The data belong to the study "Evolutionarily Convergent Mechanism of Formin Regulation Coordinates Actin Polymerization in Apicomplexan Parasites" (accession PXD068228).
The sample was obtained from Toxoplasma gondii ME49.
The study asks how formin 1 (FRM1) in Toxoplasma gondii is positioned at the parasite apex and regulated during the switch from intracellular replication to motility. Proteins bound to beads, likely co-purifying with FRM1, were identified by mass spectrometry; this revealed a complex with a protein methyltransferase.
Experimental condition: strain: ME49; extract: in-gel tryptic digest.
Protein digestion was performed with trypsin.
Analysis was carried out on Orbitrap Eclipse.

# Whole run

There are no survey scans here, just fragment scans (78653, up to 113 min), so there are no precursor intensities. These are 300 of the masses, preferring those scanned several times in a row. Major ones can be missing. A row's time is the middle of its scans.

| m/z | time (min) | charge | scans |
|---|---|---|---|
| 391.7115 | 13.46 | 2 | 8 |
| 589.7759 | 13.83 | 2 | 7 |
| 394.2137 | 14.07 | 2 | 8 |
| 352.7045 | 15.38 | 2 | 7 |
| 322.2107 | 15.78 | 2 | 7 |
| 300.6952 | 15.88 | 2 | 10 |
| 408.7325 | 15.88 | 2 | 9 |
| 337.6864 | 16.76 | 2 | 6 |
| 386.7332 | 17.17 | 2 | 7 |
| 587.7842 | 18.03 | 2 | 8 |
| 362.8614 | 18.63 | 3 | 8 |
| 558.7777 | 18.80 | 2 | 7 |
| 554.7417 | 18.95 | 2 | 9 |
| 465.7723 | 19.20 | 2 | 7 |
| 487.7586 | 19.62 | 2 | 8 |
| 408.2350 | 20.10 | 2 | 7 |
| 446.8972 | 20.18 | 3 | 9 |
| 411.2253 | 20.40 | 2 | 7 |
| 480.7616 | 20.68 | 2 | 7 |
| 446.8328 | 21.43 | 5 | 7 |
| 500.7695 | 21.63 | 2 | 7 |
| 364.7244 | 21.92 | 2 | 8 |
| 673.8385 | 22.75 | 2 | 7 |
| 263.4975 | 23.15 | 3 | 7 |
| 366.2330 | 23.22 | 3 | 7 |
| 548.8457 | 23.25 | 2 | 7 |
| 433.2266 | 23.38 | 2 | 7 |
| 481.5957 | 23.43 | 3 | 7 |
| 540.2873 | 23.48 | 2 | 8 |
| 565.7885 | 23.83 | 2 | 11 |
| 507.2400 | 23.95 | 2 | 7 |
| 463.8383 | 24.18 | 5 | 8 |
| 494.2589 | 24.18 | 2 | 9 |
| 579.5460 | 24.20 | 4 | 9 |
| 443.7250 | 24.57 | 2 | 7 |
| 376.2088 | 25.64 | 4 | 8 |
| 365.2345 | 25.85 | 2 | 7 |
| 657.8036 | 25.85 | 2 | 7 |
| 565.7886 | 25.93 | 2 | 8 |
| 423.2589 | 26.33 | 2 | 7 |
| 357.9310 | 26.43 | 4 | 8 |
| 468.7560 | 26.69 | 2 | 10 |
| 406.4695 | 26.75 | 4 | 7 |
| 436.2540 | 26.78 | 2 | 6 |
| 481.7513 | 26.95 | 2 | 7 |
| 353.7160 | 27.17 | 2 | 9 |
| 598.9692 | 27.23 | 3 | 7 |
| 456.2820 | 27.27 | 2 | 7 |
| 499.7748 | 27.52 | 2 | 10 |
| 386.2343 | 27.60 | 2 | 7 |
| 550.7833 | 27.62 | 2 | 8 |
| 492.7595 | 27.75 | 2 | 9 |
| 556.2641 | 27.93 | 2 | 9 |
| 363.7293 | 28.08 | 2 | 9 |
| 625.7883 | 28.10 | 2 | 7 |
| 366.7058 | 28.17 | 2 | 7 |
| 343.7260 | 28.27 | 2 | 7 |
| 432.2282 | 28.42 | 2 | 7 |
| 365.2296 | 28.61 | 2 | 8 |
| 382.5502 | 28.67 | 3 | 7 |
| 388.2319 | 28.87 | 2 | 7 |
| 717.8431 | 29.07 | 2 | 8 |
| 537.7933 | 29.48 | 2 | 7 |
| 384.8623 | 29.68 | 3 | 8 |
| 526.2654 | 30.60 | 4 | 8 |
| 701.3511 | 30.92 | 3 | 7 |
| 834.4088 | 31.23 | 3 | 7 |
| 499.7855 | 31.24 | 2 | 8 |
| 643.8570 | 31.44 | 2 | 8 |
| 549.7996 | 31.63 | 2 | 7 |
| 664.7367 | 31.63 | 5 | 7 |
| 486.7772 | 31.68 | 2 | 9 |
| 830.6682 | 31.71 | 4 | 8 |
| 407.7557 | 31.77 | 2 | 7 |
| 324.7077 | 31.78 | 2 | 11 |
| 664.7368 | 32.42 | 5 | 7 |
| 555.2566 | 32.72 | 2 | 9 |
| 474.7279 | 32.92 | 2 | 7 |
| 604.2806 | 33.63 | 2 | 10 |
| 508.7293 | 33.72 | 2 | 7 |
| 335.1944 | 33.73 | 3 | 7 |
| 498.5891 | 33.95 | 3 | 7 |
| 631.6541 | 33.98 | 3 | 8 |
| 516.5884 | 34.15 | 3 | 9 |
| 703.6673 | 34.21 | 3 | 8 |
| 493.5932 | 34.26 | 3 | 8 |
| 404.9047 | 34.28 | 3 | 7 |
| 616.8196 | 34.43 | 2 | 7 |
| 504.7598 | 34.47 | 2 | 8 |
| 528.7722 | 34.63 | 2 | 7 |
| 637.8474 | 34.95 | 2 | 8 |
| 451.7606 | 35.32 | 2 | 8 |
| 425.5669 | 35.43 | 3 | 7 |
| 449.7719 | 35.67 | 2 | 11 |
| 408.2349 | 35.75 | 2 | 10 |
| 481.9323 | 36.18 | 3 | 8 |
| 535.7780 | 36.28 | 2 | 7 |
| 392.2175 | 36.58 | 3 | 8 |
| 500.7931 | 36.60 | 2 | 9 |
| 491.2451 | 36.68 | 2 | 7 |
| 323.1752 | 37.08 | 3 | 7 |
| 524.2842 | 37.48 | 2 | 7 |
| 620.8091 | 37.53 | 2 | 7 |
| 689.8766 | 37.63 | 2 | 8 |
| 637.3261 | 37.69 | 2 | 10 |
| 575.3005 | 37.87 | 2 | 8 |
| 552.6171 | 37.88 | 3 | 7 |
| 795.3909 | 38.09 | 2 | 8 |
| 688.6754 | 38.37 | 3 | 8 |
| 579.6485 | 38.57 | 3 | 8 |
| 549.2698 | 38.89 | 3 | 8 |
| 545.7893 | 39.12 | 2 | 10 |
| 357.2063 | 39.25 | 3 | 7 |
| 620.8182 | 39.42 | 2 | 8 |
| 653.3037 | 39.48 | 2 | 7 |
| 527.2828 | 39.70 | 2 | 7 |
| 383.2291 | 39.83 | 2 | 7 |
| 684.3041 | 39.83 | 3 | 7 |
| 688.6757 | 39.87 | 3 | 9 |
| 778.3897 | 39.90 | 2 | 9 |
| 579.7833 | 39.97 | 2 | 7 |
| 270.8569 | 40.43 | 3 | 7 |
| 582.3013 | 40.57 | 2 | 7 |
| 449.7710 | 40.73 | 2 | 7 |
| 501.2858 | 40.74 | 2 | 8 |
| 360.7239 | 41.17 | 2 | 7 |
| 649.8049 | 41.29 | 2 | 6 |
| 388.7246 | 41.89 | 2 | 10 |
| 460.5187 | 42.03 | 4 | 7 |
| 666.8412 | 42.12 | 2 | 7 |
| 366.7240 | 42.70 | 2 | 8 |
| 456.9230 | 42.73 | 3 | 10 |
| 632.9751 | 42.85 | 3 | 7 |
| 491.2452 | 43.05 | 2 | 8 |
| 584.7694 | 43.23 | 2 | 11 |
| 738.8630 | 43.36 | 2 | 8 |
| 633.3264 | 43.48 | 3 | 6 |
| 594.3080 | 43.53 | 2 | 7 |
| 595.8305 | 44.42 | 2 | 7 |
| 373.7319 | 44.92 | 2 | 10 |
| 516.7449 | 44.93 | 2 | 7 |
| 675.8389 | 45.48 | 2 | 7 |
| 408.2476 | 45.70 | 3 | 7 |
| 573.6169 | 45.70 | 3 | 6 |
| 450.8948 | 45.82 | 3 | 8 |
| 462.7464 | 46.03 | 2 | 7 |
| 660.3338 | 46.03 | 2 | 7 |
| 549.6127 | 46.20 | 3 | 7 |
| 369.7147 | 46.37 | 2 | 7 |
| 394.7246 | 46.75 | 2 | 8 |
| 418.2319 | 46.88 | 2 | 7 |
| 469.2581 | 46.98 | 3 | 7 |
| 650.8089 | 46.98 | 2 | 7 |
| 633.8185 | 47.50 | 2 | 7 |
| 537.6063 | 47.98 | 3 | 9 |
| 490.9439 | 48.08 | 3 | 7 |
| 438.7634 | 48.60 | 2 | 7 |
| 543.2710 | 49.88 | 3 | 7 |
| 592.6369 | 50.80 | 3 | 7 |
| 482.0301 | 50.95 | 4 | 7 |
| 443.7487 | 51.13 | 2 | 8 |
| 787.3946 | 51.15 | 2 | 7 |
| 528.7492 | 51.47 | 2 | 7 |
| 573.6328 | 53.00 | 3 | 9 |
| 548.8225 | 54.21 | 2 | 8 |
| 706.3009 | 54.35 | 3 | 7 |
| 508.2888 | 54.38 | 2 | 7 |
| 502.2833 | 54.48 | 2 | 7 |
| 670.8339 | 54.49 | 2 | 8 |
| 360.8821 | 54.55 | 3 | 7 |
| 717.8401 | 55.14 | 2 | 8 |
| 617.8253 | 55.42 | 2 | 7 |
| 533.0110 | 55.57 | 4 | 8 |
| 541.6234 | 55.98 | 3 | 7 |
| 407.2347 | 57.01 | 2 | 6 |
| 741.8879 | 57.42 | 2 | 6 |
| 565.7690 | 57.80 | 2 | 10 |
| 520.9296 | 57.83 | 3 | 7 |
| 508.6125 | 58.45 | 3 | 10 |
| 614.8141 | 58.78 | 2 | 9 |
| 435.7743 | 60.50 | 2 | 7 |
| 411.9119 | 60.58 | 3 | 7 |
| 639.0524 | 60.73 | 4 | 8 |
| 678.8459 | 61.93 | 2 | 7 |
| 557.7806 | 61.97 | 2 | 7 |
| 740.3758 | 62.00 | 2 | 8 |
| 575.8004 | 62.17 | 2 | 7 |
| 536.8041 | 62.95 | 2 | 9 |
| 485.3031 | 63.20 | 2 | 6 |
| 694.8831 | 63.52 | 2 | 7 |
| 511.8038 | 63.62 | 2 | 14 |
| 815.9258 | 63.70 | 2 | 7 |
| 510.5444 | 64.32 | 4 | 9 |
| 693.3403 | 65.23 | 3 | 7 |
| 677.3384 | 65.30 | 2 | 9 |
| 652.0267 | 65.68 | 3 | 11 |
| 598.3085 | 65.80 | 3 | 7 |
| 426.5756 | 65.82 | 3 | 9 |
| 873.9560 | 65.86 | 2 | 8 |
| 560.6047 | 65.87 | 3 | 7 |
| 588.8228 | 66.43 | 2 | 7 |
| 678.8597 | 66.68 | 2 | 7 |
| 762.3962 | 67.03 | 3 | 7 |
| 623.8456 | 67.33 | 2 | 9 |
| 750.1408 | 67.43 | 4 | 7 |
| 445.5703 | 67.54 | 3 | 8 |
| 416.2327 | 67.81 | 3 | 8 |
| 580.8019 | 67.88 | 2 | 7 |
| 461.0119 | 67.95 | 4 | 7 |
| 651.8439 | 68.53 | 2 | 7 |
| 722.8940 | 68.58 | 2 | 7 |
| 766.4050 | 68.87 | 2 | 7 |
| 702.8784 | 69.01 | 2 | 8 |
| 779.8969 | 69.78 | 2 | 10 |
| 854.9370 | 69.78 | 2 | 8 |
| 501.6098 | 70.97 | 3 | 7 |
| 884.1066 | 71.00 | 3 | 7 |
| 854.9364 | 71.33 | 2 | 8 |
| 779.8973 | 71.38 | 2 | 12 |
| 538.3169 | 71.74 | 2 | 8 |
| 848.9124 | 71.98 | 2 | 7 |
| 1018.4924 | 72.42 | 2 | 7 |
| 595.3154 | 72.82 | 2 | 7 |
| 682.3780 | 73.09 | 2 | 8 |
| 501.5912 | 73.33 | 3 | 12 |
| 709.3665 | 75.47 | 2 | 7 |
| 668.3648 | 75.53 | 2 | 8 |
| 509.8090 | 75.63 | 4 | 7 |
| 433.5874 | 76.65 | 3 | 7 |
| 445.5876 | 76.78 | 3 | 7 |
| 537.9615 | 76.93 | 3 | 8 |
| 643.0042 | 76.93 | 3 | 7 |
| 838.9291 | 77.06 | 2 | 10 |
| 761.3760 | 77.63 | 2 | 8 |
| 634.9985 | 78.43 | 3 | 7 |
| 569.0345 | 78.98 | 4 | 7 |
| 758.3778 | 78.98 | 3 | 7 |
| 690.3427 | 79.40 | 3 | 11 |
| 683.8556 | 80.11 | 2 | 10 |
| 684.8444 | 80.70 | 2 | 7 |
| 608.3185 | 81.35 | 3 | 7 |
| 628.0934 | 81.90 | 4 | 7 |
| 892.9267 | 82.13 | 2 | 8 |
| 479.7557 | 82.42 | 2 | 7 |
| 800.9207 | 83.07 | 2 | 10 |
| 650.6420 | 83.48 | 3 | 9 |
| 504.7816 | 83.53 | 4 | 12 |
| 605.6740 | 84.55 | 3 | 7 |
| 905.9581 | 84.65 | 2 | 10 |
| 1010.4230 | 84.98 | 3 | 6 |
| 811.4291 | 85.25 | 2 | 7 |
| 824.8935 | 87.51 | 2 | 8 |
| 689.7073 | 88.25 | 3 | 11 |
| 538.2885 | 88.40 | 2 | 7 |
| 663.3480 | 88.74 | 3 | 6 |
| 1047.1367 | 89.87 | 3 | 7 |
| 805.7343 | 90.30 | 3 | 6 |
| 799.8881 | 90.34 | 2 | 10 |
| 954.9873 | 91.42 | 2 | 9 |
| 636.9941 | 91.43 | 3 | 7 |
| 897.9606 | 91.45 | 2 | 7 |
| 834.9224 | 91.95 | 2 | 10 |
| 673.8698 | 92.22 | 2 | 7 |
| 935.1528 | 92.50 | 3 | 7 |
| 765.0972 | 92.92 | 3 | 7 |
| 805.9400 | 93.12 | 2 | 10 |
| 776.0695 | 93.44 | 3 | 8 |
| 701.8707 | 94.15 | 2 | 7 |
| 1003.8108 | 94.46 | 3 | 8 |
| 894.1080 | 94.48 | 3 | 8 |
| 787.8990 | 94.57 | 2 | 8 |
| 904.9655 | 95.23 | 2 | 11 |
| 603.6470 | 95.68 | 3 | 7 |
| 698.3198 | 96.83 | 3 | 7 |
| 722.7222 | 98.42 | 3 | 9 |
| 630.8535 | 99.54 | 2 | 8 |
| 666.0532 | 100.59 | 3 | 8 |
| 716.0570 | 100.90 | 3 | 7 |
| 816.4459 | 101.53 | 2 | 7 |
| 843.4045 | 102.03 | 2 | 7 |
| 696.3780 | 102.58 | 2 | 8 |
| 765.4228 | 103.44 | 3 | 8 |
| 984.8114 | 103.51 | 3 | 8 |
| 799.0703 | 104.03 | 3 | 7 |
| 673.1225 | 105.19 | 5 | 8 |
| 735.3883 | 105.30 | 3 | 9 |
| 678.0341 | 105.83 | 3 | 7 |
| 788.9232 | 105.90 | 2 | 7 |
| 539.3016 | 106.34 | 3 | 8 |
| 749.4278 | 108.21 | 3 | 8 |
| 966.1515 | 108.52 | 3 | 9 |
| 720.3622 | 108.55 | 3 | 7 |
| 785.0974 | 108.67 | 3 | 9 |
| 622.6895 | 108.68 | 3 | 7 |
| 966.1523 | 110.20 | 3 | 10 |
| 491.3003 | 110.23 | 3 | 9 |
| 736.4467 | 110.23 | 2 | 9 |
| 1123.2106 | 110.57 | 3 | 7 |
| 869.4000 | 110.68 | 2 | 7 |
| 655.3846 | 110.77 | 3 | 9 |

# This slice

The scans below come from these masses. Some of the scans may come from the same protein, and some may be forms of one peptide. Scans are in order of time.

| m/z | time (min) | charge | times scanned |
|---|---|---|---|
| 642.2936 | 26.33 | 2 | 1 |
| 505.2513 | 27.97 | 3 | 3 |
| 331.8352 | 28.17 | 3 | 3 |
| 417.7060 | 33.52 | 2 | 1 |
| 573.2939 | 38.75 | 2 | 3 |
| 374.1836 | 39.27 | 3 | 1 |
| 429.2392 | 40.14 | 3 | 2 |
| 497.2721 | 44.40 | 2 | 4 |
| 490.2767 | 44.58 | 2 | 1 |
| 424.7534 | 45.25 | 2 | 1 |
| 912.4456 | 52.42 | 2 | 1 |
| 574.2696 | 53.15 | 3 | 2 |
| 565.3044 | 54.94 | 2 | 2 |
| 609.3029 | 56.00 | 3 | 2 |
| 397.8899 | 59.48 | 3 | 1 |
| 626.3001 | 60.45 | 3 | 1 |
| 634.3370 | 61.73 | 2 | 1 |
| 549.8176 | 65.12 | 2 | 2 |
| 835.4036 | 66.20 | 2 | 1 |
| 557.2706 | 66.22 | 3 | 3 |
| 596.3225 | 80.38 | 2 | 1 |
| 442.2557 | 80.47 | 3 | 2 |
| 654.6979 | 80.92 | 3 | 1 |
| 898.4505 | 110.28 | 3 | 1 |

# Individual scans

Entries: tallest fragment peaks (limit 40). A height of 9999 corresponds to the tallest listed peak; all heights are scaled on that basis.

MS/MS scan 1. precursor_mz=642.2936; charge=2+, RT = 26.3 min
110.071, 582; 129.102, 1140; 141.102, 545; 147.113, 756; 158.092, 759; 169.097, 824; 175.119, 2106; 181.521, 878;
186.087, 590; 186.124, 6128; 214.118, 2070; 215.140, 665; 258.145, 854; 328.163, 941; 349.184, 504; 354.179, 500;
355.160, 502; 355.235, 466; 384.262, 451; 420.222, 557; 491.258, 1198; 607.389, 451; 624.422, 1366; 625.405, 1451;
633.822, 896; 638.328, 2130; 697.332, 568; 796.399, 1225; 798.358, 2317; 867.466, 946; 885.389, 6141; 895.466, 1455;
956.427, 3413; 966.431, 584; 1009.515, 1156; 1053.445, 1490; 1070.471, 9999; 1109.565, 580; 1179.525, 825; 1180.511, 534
Best match: NVNASC(cam)FAASSR (high)
Protein: HTH La-type RNA-binding domain-containing protein (TGME49_263450, S8F886)
Identified fragments:
158.092,y_1-NH3
175.119,y_1
186.087,internal NA
186.124,a_2
214.118,b_2
328.163,b_3
349.184,y_3
420.222,y_4
491.258,y_5
638.328,y_6
798.358,y_7
885.389,y_8
956.427,y_9
1053.445,y_10-NH3
1070.471,y_10
Probably co-isolated: RFYETVVNQK, charge 2, m/z 642.34; its peaks: y_1 147.113, b_5 697.332, b_6 796.399, b_7 895.466, b_8 1009.515

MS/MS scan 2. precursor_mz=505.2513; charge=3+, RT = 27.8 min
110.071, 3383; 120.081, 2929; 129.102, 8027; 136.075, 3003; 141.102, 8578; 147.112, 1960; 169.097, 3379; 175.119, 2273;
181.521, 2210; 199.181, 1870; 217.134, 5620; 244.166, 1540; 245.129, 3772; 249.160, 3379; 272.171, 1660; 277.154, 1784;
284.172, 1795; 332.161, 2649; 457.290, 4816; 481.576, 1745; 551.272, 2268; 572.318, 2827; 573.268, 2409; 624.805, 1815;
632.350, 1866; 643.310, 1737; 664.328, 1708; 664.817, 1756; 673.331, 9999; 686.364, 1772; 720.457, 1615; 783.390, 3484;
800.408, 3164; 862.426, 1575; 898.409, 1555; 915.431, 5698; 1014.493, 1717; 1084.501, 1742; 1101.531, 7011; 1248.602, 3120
Best match: APPFSVDNNDGRPK (high)
Protein: Uncharacterized protein (TGME49_266630, A0A125YLZ6)
Identified fragments:
120.081,F immonium
129.102,y_1-H2O
141.102,a_2
147.112,y_1
169.097,b_2
217.134,internal PF-CO
244.166,y_2
245.129,internal PF
332.161,internal PFS
457.290,y_4
481.576,y_13^3
551.272,y_10^2
572.318,y_5
624.805,y_11^2
643.310,internal PPFSVD
664.328,y_12-H2O^2
664.817,y_12-NH3^2
673.331,y_12^2
686.364,y_6
800.408,y_7
898.409,y_8-NH3
915.431,y_8
1014.493,y_9
1084.501,y_10-NH3
1101.531,y_10
1248.602,y_11

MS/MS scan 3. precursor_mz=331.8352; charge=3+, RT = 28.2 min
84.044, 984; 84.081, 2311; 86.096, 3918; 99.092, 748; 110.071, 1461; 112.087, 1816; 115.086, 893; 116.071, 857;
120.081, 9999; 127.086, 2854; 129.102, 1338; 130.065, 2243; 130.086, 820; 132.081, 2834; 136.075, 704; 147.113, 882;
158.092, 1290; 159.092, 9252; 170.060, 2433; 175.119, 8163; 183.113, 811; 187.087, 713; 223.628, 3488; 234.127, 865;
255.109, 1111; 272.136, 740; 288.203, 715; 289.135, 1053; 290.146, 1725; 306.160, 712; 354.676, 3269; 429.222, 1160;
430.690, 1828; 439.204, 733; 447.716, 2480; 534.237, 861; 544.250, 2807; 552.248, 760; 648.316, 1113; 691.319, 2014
Best match: VWFDRDR (high)
Protein: Uncharacterized protein (TGME49_266630, A0A125YLZ6)
Identified fragments:
112.087,R-NH3 immonium
120.081,F immonium
158.092,y_1-NH3
159.092,W immonium
175.119,y_1
223.628,y_3^2
272.136,y_2-H2O
290.146,y_2
354.676,y_5^2
429.222,y_3-NH3
439.204,y_6-NH3^2
447.716,y_6^2
544.250,y_4-NH3
691.319,y_5-NH3

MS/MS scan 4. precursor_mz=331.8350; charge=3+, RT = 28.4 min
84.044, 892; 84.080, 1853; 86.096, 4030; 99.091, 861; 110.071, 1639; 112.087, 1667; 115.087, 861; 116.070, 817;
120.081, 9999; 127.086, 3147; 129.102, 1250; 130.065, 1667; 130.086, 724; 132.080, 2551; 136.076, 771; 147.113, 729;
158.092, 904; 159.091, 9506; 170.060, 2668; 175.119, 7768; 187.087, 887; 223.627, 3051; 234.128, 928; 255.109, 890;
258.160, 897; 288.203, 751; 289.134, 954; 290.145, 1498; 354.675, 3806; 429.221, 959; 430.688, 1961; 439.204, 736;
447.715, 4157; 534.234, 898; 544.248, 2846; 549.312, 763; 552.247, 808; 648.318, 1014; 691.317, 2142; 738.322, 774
The same precursor as scan 3 and at about the same time. The peaks in common include that scan's y_1, y_2, y_3^2, y_5^2 and y_6^2.
Best match: VWFDRDR (high)
Protein: Uncharacterized protein (TGME49_266630, A0A125YLZ6)
Identified fragments:
112.087,R-NH3 immonium
120.081,F immonium
158.092,y_1-NH3
159.091,W immonium
175.119,y_1
223.627,y_3^2
258.160,a_2
290.145,y_2
354.675,y_5^2
429.221,y_3-NH3
439.204,y_6-NH3^2
447.715,y_6^2
534.234,internal FDRD
544.248,y_4-NH3
691.317,y_5-NH3

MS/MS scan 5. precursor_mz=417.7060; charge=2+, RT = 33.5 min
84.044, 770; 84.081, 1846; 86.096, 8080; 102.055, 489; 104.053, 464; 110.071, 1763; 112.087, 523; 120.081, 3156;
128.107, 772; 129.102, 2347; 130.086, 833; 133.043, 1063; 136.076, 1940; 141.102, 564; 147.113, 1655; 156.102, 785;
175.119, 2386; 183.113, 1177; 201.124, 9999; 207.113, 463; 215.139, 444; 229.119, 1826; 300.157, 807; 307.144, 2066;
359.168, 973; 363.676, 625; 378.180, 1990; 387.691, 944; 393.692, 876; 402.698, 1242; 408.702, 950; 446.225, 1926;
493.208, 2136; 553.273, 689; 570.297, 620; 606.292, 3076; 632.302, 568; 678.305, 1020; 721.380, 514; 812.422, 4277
Best match: DLLDAC(cam)K (high)
Protein: HTH La-type RNA-binding domain-containing protein (TGME49_263450, S8F886)
Identified fragments:
84.081,K-NH3 immonium
86.096,L/I immonium
129.102,y_1-H2O
130.086,y_1-NH3
133.043,C(cam) immonium
147.113,y_1
201.124,a_2
229.119,b_2
300.157,internal LDA
307.144,y_2
378.180,y_3
408.702,precursor-H2O^2
493.208,y_4
606.292,y_5

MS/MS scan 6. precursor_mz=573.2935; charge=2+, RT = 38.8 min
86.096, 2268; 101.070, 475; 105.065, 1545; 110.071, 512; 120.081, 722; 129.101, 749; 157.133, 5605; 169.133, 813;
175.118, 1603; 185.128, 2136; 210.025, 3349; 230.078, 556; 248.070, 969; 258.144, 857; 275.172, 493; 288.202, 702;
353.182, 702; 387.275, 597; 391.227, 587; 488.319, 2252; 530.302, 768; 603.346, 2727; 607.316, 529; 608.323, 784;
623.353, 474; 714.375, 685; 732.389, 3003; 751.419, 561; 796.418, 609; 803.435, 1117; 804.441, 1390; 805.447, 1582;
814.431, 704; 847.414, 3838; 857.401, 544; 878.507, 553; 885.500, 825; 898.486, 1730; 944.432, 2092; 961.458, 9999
Best match: ALNDEDTVLR (high)
Protein: Transmembrane protein (TGME49_230910, S8GKD0)
Identified fragments:
86.096,L/I immonium
157.133,a_2
175.118,y_1
185.128,b_2
230.078,internal ND
288.202,y_2
387.275,y_3
488.319,y_4
603.346,y_5
714.375,y_6-H2O
732.389,y_6
847.414,y_7
944.432,y_8-NH3
961.458,y_8

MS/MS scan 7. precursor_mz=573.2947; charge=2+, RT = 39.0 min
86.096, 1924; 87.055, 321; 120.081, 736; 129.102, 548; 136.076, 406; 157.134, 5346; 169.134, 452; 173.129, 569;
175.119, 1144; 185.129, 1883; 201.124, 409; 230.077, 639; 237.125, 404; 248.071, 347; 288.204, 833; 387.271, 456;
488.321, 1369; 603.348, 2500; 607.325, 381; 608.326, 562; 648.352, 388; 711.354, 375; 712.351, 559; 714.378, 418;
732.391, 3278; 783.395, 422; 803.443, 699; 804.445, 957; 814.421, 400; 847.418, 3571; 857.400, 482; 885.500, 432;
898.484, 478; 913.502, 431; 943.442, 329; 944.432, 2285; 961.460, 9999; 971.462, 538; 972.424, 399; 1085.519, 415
The same precursor as scan 6 and at about the same time. Shared peaks include that scan's y_1, y_2, y_3, y_4, y_5, y_6, y_7 and y_8.
Best match: ALNDEDTVLR (high)
Protein: Transmembrane protein (TGME49_230910, S8GKD0)
Identified fragments:
86.096,L/I immonium
87.055,N immonium
157.134,a_2
173.129,internal TV-CO
175.119,y_1
185.129,b_2
201.124,internal TV
230.077,internal ND
288.204,y_2
387.271,y_3
488.321,y_4
603.348,y_5
714.378,y_6-H2O
732.391,y_6
847.418,y_7
943.442,y_8-H2O
944.432,y_8-NH3
961.460,y_8
971.462,b_9

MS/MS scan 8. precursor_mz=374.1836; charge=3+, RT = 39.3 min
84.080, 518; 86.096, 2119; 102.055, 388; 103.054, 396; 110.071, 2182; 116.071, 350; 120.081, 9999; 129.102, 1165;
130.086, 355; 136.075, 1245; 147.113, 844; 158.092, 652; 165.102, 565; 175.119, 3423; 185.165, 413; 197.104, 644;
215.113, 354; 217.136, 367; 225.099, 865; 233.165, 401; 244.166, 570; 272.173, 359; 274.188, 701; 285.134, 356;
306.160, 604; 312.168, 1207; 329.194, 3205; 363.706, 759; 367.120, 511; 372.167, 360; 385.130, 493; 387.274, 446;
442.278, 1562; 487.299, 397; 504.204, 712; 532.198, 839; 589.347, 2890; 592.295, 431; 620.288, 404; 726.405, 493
Best match: FC(cam)SHFLPGR (high)
Protein: HTH La-type RNA-binding domain-containing protein (TGME49_263450, S8F886)
Identified fragments:
86.096,L/I immonium
110.071,H immonium
120.081,F immonium
158.092,y_1-NH3
165.102,y_3^2
175.119,y_1
197.104,internal SH-CO
215.113,y_2-NH3
225.099,internal SH
285.134,internal HF
312.168,y_3-NH3
329.194,y_3
363.706,y_6^2
367.120,internal C(cam)SH-H2O
372.167,internal SHF
385.130,internal C(cam)SH
442.278,y_4
504.204,a_4
532.198,b_4
589.347,y_5
726.405,y_6

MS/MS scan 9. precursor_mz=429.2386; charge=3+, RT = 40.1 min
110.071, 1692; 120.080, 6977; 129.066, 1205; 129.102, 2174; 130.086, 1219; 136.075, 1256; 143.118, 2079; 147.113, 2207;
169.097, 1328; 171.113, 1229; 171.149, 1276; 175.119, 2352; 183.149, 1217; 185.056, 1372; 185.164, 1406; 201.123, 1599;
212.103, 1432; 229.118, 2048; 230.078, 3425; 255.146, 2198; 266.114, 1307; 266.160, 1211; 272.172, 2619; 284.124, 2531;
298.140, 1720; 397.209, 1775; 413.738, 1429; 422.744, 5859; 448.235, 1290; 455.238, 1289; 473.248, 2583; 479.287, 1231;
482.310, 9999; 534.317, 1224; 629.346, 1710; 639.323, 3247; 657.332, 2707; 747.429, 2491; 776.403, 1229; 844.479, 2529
Best match: RTQSPSFPLPR (high)
Protein: Uncharacterized protein (TGME49_266630, A0A125YLZ6)
Identified fragments:
120.080,F immonium
175.119,y_1
255.146,y_2-NH3
272.172,y_2
455.238,b_4-H2O
473.248,b_4
482.310,y_4
639.323,b_6-H2O
657.332,b_6

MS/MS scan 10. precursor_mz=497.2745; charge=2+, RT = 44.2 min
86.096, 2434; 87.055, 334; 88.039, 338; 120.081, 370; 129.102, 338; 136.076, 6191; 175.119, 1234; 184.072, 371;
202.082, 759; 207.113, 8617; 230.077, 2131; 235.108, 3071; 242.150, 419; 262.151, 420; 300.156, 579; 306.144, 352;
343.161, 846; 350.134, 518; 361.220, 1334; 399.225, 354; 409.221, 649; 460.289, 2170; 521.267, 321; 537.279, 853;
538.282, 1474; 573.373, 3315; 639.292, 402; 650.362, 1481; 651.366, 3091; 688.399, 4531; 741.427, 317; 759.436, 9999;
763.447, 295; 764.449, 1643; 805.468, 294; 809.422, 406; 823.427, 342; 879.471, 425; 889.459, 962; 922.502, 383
Best match: AYADLVVSR (high)
Protein: Uncharacterized protein (TGME49_266630, A0A125YLZ6)
Identified fragments:
86.096,L/I immonium
88.039,D immonium
136.076,Y immonium
175.119,y_1
207.113,a_2
235.108,b_2
262.151,y_2
300.156,internal ADL
306.144,b_3
350.134,internal YAD
361.220,y_3
399.225,internal ADLV
460.289,y_4
573.373,y_5
688.399,y_6
741.427,y_7-H2O
759.436,y_7
922.502,y_8
Probably co-isolated: NDILQAYR, charge 2, m/z 496.76; its peaks: b_2 230.077, b_3 343.161, y_3 409.221, y_4 537.279, y_5 650.362, y_6 763.447

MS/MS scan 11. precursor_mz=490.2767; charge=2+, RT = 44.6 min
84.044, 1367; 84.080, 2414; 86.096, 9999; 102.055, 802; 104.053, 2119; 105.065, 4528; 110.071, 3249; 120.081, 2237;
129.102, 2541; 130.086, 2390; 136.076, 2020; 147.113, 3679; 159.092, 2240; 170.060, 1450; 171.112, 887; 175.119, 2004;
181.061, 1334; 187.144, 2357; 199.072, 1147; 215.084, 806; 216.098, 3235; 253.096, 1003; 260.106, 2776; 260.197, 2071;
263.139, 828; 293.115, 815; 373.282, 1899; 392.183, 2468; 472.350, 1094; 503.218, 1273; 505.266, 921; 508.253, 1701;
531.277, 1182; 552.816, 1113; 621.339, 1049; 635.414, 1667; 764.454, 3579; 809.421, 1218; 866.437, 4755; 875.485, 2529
Best match: SQEYVLLK (high)
Protein: Transmembrane protein (TGME49_230910, S8GKD0)
Identified fragments:
84.044,E-H2O immonium
84.080,K-NH3 immonium
86.096,L/I immonium
102.055,E immonium
129.102,y_1-H2O
130.086,y_1-NH3
136.076,Y immonium
147.113,y_1
199.072,b_2-NH3
216.098,b_2
260.197,y_2
263.139,internal YV
293.115,internal EY
373.282,y_3
392.183,internal EYV
472.350,y_4
505.266,internal EYVL
635.414,y_5
764.454,y_6
875.485,y_7-NH3

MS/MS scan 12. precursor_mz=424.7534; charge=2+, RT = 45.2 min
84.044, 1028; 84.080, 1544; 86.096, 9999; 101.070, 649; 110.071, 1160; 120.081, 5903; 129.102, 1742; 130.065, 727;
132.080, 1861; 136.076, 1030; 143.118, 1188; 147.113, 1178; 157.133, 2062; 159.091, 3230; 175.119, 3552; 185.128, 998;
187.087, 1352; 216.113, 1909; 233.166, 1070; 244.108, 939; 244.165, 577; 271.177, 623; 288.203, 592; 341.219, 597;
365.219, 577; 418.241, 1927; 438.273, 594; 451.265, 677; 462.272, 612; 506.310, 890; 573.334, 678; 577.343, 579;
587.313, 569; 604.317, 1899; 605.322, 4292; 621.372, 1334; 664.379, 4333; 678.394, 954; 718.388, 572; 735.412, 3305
Best match: LASAAFLR (high)
Protein: Metallo-beta-lactamase domain-containing protein (TGME49_305640, S8F1R0)
Identified fragments:
86.096,L/I immonium
120.081,F immonium
157.133,a_2
175.119,y_1
185.128,b_2
244.165,a_3
271.177,y_2-NH3
288.203,y_2
418.241,y_3-NH3
506.310,y_4
577.343,y_5
664.379,y_6
718.388,y_7-NH3
735.412,y_7

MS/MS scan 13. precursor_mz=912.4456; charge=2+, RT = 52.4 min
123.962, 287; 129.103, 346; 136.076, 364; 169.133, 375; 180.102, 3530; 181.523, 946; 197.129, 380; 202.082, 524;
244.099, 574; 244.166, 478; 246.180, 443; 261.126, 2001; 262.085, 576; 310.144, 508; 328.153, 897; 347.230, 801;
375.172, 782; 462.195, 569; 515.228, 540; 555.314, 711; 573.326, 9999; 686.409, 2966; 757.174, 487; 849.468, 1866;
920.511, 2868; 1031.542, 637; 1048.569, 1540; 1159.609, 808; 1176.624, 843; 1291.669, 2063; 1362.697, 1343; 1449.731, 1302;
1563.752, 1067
Best match: LM(ox)NSADQQAYLPETVK (high)
Protein: Uncharacterized protein (TGME49_266630, A0A125YLZ6)
Identified fragments:
129.103,y_1-H2O
136.076,Y immonium
197.129,b_2-CH4SO
202.082,internal NS
246.180,y_2
261.126,b_2
262.085,internal M(ox)N
328.153,internal PET
347.230,y_3
375.172,b_3
462.195,b_4
515.228,b_5-H2O
555.314,y_5-H2O
573.326,y_5
686.409,y_6
849.468,y_7
920.511,y_8
1031.542,y_9-NH3
1048.569,y_9
1159.609,y_10-NH3
1176.624,y_10
1291.669,y_11
1362.697,y_12
1449.731,y_13
1563.752,y_14

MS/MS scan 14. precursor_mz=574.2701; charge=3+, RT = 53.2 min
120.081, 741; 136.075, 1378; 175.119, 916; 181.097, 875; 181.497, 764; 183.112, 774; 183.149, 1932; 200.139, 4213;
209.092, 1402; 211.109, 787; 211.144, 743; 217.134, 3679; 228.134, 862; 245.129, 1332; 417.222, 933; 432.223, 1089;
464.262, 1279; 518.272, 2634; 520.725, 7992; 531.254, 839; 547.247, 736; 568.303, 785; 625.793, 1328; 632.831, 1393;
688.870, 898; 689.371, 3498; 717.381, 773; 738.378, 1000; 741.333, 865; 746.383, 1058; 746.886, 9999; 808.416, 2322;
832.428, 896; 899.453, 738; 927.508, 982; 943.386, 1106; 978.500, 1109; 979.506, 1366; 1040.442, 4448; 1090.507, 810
Best match: EPPFPLPSDGHDGAER (fairly high)
Protein: Uncharacterized protein (TGME49_266630, A0A125YLZ6)
Identified fragments:
120.081,F immonium
175.119,y_1
209.092,b_2-H2O
432.223,y_4
520.725,y_10^2
531.254,y_15^3
547.247,y_5
625.793,y_12^2
741.333,y_7
943.386,y_9
1040.442,y_10

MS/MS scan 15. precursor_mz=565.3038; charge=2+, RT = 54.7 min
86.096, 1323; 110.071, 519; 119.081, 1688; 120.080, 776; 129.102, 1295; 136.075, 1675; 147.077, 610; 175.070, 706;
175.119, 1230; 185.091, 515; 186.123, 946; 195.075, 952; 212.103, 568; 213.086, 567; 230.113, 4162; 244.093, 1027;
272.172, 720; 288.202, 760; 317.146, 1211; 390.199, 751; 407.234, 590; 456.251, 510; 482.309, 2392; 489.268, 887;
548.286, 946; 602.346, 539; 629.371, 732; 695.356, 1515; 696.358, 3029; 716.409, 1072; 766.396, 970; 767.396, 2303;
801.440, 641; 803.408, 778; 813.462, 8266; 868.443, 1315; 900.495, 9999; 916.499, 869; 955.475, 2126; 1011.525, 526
Against scan 9, this peptide measures about 156.10 Da lighter. The peaks in common include that scan's y_1, y_2 and y_4. Shifted by that mass: scan 9's b_4 to 317.146 (b_3 here).
Best match: TQSPSFPLPR (high)
Protein: Uncharacterized protein (TGME49_266630, A0A125YLZ6)
Identified fragments:
86.096,L/I immonium
120.080,F immonium
175.119,y_1
185.091,internal SP
212.103,b_2-H2O
213.086,b_2-NH3
230.113,b_2
272.172,y_2
317.146,b_3
407.234,y_7^2
482.309,y_4
629.371,y_5
716.409,y_6
813.462,y_7
900.495,y_8
1011.525,y_9-NH3

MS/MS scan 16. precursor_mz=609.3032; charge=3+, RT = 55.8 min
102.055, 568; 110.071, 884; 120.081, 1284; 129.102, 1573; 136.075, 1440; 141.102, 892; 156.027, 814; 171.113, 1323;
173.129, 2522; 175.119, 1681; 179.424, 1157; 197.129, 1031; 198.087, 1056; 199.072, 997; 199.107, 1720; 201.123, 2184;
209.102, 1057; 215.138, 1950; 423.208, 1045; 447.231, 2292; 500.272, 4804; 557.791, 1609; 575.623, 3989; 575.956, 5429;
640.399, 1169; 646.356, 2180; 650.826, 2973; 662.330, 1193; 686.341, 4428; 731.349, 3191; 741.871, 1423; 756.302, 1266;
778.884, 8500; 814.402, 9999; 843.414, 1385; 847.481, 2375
Best match: TPAGQAWDALNPADSRR (fairly high)
Protein: Uncharacterized protein (TGME49_266630, A0A125YLZ6)
Identified fragments:
171.113,a_2
175.119,y_1
199.107,b_2
500.272,y_9^2
557.791,y_10^2
575.623,y_16^3
575.956,y_16^3 iso1
650.826,y_11^2
686.341,y_12^2
741.871,y_13-NH3^2
778.884,y_14^2
814.402,y_15^2

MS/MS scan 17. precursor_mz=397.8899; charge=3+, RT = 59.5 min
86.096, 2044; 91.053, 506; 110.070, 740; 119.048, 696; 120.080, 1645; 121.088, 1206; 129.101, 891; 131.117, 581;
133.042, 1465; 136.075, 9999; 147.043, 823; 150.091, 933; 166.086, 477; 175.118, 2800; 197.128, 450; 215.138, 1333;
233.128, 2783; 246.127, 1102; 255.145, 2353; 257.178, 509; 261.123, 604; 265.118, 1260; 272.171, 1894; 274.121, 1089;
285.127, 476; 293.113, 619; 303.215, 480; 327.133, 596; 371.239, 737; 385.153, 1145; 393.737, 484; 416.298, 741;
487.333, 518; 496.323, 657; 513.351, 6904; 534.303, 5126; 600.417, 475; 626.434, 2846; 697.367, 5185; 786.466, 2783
Best match: YELC(cam)LPLKR (high)
Protein: Uncharacterized protein (TGME49_266630, A0A125YLZ6)
Identified fragments:
86.096,L/I immonium
133.042,C(cam) immonium
136.075,Y immonium
175.118,y_1
246.127,internal LC(cam)-CO
257.178,y_4^2
265.118,a_2
274.121,internal LC(cam)
293.113,b_2
303.215,y_2
393.737,y_6^2
416.298,y_3
496.323,y_4-NH3
513.351,y_4
626.434,y_5
786.466,y_6

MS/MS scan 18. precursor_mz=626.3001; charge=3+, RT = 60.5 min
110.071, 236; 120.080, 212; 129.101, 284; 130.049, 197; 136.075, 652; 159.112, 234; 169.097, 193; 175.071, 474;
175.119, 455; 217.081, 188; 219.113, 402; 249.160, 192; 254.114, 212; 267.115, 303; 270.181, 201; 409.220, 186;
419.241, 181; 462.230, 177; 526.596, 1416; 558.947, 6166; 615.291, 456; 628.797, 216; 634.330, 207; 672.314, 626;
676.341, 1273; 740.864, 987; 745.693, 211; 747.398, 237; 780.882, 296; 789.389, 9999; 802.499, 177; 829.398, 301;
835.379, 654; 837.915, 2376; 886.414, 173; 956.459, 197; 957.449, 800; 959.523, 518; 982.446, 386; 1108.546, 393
Best match: DSPPESRPETFTNPFR (high)
Protein: Uncharacterized protein (TGME49_266630, A0A125YLZ6)
Identified fragments:
120.080,F immonium
175.071,a_2
175.119,y_1
217.081,internal ES
419.241,y_3
526.596,y_13^3
558.947,y_14^3
634.330,y_5
676.341,y_11^2
740.864,y_12^2
780.882,y_13-NH3^2
789.389,y_13^2
829.398,y_14-NH3^2
837.915,y_14^2
1108.546,y_9
Probably co-isolated: GVLFYGPPGC(cam)GK, charge 2, m/z 626.31; its peaks: b_3 270.181, y_6 615.291, y_7 672.314, y_8 835.379, y_9 982.446

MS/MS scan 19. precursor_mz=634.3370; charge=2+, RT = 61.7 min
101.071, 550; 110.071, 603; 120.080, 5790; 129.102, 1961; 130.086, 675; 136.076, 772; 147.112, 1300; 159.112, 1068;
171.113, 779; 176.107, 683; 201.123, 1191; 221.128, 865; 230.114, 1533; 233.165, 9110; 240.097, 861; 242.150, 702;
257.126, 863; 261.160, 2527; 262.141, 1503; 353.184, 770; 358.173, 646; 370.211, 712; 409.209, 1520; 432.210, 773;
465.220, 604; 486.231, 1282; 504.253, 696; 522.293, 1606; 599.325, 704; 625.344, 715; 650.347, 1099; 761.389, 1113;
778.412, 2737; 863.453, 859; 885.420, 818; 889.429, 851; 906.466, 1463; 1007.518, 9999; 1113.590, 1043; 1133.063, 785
Best match: FITQQQLFDK (high)
Protein: Uncharacterized protein (TGME49_266630, A0A125YLZ6)
Identified fragments:
101.071,Q immonium
120.080,F immonium
129.102,y_1-H2O
130.086,y_1-NH3
147.112,y_1
230.114,internal TQ
233.165,a_2
242.150,internal QL
257.126,internal QQ
261.160,b_2
262.141,y_2
358.173,internal TQQ
370.211,internal QQL
409.209,y_3
486.231,internal TQQQ
504.253,y_8^2
522.293,y_4
650.347,y_5
761.389,y_6-NH3
778.412,y_6
889.429,y_7-NH3
906.466,y_7
1007.518,y_8

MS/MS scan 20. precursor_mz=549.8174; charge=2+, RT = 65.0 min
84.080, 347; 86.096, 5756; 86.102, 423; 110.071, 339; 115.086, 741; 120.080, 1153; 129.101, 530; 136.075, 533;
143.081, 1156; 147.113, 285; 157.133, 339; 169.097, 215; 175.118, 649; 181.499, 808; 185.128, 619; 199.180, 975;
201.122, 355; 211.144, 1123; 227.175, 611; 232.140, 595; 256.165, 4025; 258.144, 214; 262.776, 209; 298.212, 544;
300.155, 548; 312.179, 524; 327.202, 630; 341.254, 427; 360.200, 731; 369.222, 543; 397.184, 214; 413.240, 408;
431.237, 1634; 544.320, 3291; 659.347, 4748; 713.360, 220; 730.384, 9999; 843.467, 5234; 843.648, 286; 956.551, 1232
Best match: AALLADLAQGR (high)
Protein: HTH La-type RNA-binding domain-containing protein (TGME49_263450, S8F886)
Identified fragments:
86.096,L/I immonium
115.086,a_2
143.081,b_2
157.133,internal AL-CO
175.118,y_1
185.128,internal AL
199.180,internal LL-CO
227.175,internal LL
232.140,y_2
256.165,b_3
298.212,internal ALL
300.155,internal LAD
360.200,y_3
413.240,internal LLAD
431.237,y_4
544.320,y_5
659.347,y_6
713.360,y_7-NH3
730.384,y_7
843.467,y_8
956.551,y_9

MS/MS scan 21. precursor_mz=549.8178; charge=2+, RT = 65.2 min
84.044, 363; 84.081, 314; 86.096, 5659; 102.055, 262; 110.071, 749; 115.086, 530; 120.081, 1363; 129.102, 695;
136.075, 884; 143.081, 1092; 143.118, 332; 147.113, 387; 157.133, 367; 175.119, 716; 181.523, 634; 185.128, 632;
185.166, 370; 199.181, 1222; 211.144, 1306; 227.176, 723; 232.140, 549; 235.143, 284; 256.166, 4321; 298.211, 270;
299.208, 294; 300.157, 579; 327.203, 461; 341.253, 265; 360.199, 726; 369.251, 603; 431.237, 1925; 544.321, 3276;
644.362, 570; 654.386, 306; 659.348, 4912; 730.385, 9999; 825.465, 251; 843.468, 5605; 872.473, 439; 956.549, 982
The same precursor as scan 20 and at about the same time. The peaks in common include that scan's y_2, y_3, y_4, y_5, y_6, y_7, y_8 and y_9.
Best match: AALLADLAQGR (high)
Protein: HTH La-type RNA-binding domain-containing protein (TGME49_263450, S8F886)
Identified fragments:
84.044,Q-NH3 immonium
86.096,L/I immonium
115.086,a_2
143.081,b_2
157.133,internal AL-CO
175.119,y_1
185.128,internal AL
199.181,internal LL-CO
227.176,internal LL
232.140,y_2
256.166,b_3
298.211,internal ALL
300.157,internal LAD
341.253,a_4
360.199,y_3
369.251,b_4
431.237,y_4
544.321,y_5
659.348,y_6
730.385,y_7
825.465,y_8-H2O
843.468,y_8
956.549,y_9

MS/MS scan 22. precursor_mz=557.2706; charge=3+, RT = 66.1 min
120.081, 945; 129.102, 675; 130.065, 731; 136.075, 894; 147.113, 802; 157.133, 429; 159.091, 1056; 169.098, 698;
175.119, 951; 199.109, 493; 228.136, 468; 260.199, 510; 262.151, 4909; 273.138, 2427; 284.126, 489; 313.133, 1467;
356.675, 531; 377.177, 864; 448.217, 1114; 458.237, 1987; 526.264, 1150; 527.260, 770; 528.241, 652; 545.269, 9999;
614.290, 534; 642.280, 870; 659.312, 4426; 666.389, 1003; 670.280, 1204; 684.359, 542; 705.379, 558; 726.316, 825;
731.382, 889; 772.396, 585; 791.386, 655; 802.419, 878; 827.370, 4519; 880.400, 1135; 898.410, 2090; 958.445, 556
Best match: TPAGQAWDALNPADSR (high)
Protein: Uncharacterized protein (TGME49_266630, A0A125YLZ6)
Identified fragments:
159.091,W immonium
169.098,internal PA
175.119,y_1
199.109,b_2
228.136,internal LN
262.151,y_2
273.138,y_5^2
284.126,internal PAD
377.177,y_3
448.217,y_4
526.264,b_6
527.260,y_5-H2O
528.241,y_5-NH3
545.269,y_5
642.280,y_6-NH3
659.312,y_6
772.396,y_7
827.370,b_8
880.400,b_9-H2O
898.410,b_9

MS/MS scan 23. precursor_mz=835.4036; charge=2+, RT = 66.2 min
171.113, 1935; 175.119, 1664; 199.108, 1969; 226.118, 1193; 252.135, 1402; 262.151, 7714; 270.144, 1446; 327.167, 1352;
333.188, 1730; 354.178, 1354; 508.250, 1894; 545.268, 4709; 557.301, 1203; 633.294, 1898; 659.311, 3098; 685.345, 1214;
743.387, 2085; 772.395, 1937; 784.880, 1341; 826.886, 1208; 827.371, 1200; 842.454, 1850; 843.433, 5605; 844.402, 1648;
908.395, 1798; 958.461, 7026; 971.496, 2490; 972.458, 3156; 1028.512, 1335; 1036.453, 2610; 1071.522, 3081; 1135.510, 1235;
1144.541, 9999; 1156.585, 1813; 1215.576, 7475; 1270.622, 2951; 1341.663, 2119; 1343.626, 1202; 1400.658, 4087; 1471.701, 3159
The same neutral mass as scan 22, at another charge and at about the same time. The peaks in common include scan 22's b_2, b_8, y_1, y_2, y_5, y_6 and y_7.
Best match: TPAGQAWDALNPADSR (high)
Protein: Uncharacterized protein (TGME49_266630, A0A125YLZ6)
Identified fragments:
171.113,a_2
175.119,y_1
199.108,b_2
226.118,internal PAG
252.135,b_3-H2O
262.151,y_2
270.144,b_3
327.167,b_4
354.178,internal PAGQ
508.250,b_6-H2O
545.268,y_5
659.311,y_6
772.395,y_7
784.880,y_15^2
826.886,precursor-NH3^2
827.371,b_8
843.433,y_8
958.461,y_9
1144.541,y_10
1215.576,y_11
1343.626,y_12
1400.658,y_13
1471.701,y_14
Probably co-isolated: SRVDVWVEGAGNVVQQM(ox)GQDASR, charge 3, m/z 835.40; its peaks: y_3 333.188, b_5 557.301, y_6 633.294, b_6 743.387, b_7 842.454, y_8 908.395, b_8 971.496, b_9 1028.512, y_9 1036.453, y_10 1135.510, b_12 1270.622

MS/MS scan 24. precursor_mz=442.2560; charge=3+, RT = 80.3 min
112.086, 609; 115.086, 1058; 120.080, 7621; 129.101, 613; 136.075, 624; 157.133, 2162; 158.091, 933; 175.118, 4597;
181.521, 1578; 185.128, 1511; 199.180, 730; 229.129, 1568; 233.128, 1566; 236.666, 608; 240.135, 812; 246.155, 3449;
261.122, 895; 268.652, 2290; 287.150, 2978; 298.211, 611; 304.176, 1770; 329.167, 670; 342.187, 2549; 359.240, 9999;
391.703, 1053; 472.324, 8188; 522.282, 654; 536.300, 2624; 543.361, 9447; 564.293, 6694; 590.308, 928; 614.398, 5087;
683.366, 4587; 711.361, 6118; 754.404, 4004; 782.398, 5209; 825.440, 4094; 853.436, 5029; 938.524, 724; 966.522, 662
Best match: FRPYFAALLAR (high)
Protein: Uncharacterized protein (TGME49_266630, A0A125YLZ6)
Identified fragments:
112.086,R-NH3 immonium
120.080,F immonium
136.075,Y immonium
157.133,internal AL-CO
158.091,y_1-NH3
175.118,y_1
185.128,internal AL
229.129,y_2-NH3
233.128,internal PY-CO
236.666,y_4^2
246.155,y_2
261.122,internal PY
287.150,b_2-NH3
298.211,internal ALL
304.176,b_2
359.240,y_3
391.703,b_6^2
472.324,y_4
536.300,a_4
543.361,y_5
564.293,b_4
614.398,y_6
683.366,a_5
711.361,b_5
754.404,a_6
782.398,b_6
825.440,a_7
853.436,b_7
938.524,a_8
966.522,b_8

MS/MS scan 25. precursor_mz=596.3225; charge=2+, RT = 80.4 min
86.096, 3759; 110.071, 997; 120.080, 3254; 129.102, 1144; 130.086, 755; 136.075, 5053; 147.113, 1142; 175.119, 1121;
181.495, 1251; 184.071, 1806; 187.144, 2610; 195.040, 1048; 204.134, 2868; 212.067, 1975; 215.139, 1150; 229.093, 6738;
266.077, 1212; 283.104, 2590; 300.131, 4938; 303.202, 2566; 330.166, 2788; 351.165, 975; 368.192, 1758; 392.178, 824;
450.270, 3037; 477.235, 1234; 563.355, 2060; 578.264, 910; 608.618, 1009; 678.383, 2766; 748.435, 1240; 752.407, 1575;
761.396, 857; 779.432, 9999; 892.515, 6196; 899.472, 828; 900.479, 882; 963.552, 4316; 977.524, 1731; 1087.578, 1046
Best match: NNALTDLFVGK (high)
Protein: Transmembrane protein (TGME49_230910, S8GKD0)
Identified fragments:
86.096,L/I immonium
120.080,F immonium
129.102,y_1-H2O
130.086,y_1-NH3
147.113,y_1
187.144,internal LT-CO
204.134,y_2
212.067,b_2-NH3
215.139,internal LT
229.093,b_2
283.104,b_3-NH3
300.131,b_3
303.202,y_3
330.166,internal LTD
450.270,y_4
477.235,internal TDLF
563.355,y_5
678.383,y_6
779.432,y_7
892.515,y_8
963.552,y_9

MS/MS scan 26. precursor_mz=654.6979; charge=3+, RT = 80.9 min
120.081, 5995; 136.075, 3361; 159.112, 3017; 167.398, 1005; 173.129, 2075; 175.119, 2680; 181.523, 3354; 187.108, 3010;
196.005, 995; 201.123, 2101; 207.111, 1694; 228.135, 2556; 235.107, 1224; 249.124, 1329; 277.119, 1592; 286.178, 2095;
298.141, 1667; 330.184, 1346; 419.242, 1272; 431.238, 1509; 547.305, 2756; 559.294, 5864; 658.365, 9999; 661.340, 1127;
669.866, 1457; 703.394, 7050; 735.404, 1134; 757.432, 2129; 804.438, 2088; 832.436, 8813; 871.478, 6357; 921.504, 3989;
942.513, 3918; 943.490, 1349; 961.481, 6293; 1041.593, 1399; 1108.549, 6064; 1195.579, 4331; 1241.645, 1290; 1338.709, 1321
Best match: SVVQPLPAEVANVVQQQR (high)
Protein: HTH La-type RNA-binding domain-containing protein (TGME49_263450, S8F886)
Identified fragments:
159.112,a_2
175.119,y_1
187.108,b_2
228.135,internal VQ
286.178,b_3
298.141,internal PAE
431.238,y_3
559.294,y_4
658.365,y_5
661.340,y_12-NH3^2
669.866,y_12^2
757.432,y_6
871.478,y_7
921.504,b_9
942.513,y_8
1041.593,y_9
1241.645,y_11
1338.709,y_12
Probably co-isolated: LSFEEGVQMLR, charge 2, m/z 654.84; its peaks: b_2 201.123, y_3 419.242, y_4 547.305, y_6 703.394, y_7 832.436, y_8 961.481, y_9 1108.549, y_10 1195.579

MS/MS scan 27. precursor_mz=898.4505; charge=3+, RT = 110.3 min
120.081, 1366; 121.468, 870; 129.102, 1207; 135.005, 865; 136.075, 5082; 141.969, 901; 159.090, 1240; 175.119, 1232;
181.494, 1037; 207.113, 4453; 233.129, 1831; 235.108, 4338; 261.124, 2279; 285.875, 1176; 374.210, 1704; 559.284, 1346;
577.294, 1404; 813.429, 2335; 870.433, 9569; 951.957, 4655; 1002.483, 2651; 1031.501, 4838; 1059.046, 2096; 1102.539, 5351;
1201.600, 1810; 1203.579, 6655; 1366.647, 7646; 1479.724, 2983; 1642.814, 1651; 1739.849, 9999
Best match: AYIGTALTYPYLYTASMYEAFKR (high)
Protein: Uncharacterized protein (TGME49_266630, A0A125YLZ6)
Identified fragments:
120.081,F immonium
136.075,Y immonium
175.119,y_1
207.113,a_2
233.129,internal YP-CO
235.108,b_2
261.124,internal YP
374.210,internal PYL
559.284,b_6-H2O
577.294,b_6
813.429,y_6
870.433,y_14^2
951.957,y_15^2
1002.483,y_16^2
1031.501,y_8
1102.539,y_9
1203.579,y_10
1366.647,y_11
1479.724,y_12
1642.814,y_13
1739.849,y_14

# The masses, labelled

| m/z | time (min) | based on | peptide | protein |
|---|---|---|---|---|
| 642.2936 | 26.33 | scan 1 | NVNASC(cam)FAASSR | HTH La-type RNA-binding domain-containing protein (S8F886) |
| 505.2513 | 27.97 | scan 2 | APPFSVDNNDGRPK | Uncharacterized protein (A0A125YLZ6) |
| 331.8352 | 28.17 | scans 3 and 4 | VWFDRDR | Uncharacterized protein (A0A125YLZ6) |
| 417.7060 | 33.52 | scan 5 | DLLDAC(cam)K | HTH La-type RNA-binding domain-containing protein (S8F886) |
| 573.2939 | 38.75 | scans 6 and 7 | ALNDEDTVLR | Transmembrane protein (S8GKD0) |
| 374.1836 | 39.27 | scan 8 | FC(cam)SHFLPGR | HTH La-type RNA-binding domain-containing protein (S8F886) |
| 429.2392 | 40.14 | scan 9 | RTQSPSFPLPR | Uncharacterized protein (A0A125YLZ6) |
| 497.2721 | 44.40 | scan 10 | AYADLVVSR | Uncharacterized protein (A0A125YLZ6) |
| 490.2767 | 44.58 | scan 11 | SQEYVLLK | Transmembrane protein (S8GKD0) |
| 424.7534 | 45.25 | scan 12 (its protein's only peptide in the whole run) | LASAAFLR | Metallo-beta-lactamase domain-containing protein (S8F1R0) (rests on one peptide) |
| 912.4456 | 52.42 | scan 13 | LM(ox)NSADQQAYLPETVK | Uncharacterized protein (A0A125YLZ6) |
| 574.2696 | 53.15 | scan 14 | EPPFPLPSDGHDGAER | Uncharacterized protein (A0A125YLZ6) |
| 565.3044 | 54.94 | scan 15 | TQSPSFPLPR | Uncharacterized protein (A0A125YLZ6) |
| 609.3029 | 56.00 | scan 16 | TPAGQAWDALNPADSRR | Uncharacterized protein (A0A125YLZ6) |
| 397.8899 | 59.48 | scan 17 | YELC(cam)LPLKR | Uncharacterized protein (A0A125YLZ6) |
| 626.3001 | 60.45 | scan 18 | DSPPESRPETFTNPFR | Uncharacterized protein (A0A125YLZ6) |
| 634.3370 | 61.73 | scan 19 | FITQQQLFDK | Uncharacterized protein (A0A125YLZ6) |
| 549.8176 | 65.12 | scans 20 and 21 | AALLADLAQGR | HTH La-type RNA-binding domain-containing protein (S8F886) |
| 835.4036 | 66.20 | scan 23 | TPAGQAWDALNPADSR | Uncharacterized protein (A0A125YLZ6) |
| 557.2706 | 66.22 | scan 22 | TPAGQAWDALNPADSR | Uncharacterized protein (A0A125YLZ6) |
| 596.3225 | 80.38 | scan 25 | NNALTDLFVGK | Transmembrane protein (S8GKD0) |
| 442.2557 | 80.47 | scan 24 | FRPYFAALLAR | Uncharacterized protein (A0A125YLZ6) |
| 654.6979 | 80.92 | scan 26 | SVVQPLPAEVANVVQQQR | HTH La-type RNA-binding domain-containing protein (S8F886) |
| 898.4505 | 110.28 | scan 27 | AYIGTALTYPYLYTASMYEAFKR | Uncharacterized protein (A0A125YLZ6) |

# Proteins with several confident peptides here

- Scans 1, 5, 8, 20, 21 and 26: 5 peptides of HTH La-type RNA-binding domain-containing protein (TGME49_263450, S8F886). These scans cover residues 7-15, 129-139, 158-169, 868-874 and 1013-1030 of its 1152 residues.
- Scans 2, 3, 4, 9, 10, 13, 14, 15, 16, 17, 18, 19, 22, 23, 24 and 27: 14 peptides of Uncharacterized protein (TGME49_266630, A0A125YLZ6). These scans cover residues 4-12, 16-29, 34-40, 123-138, 170-185, 216-226, 313-321, 329-351, 355-371, 444-453, 473-483 and 493-508 of its 582 residues.
- Scans 6, 7, 11 and 25: 3 peptides of Transmembrane protein (TGME49_230910, S8GKD0). These scans cover residues 240-249, 301-311 and 399-406 of its 453 residues.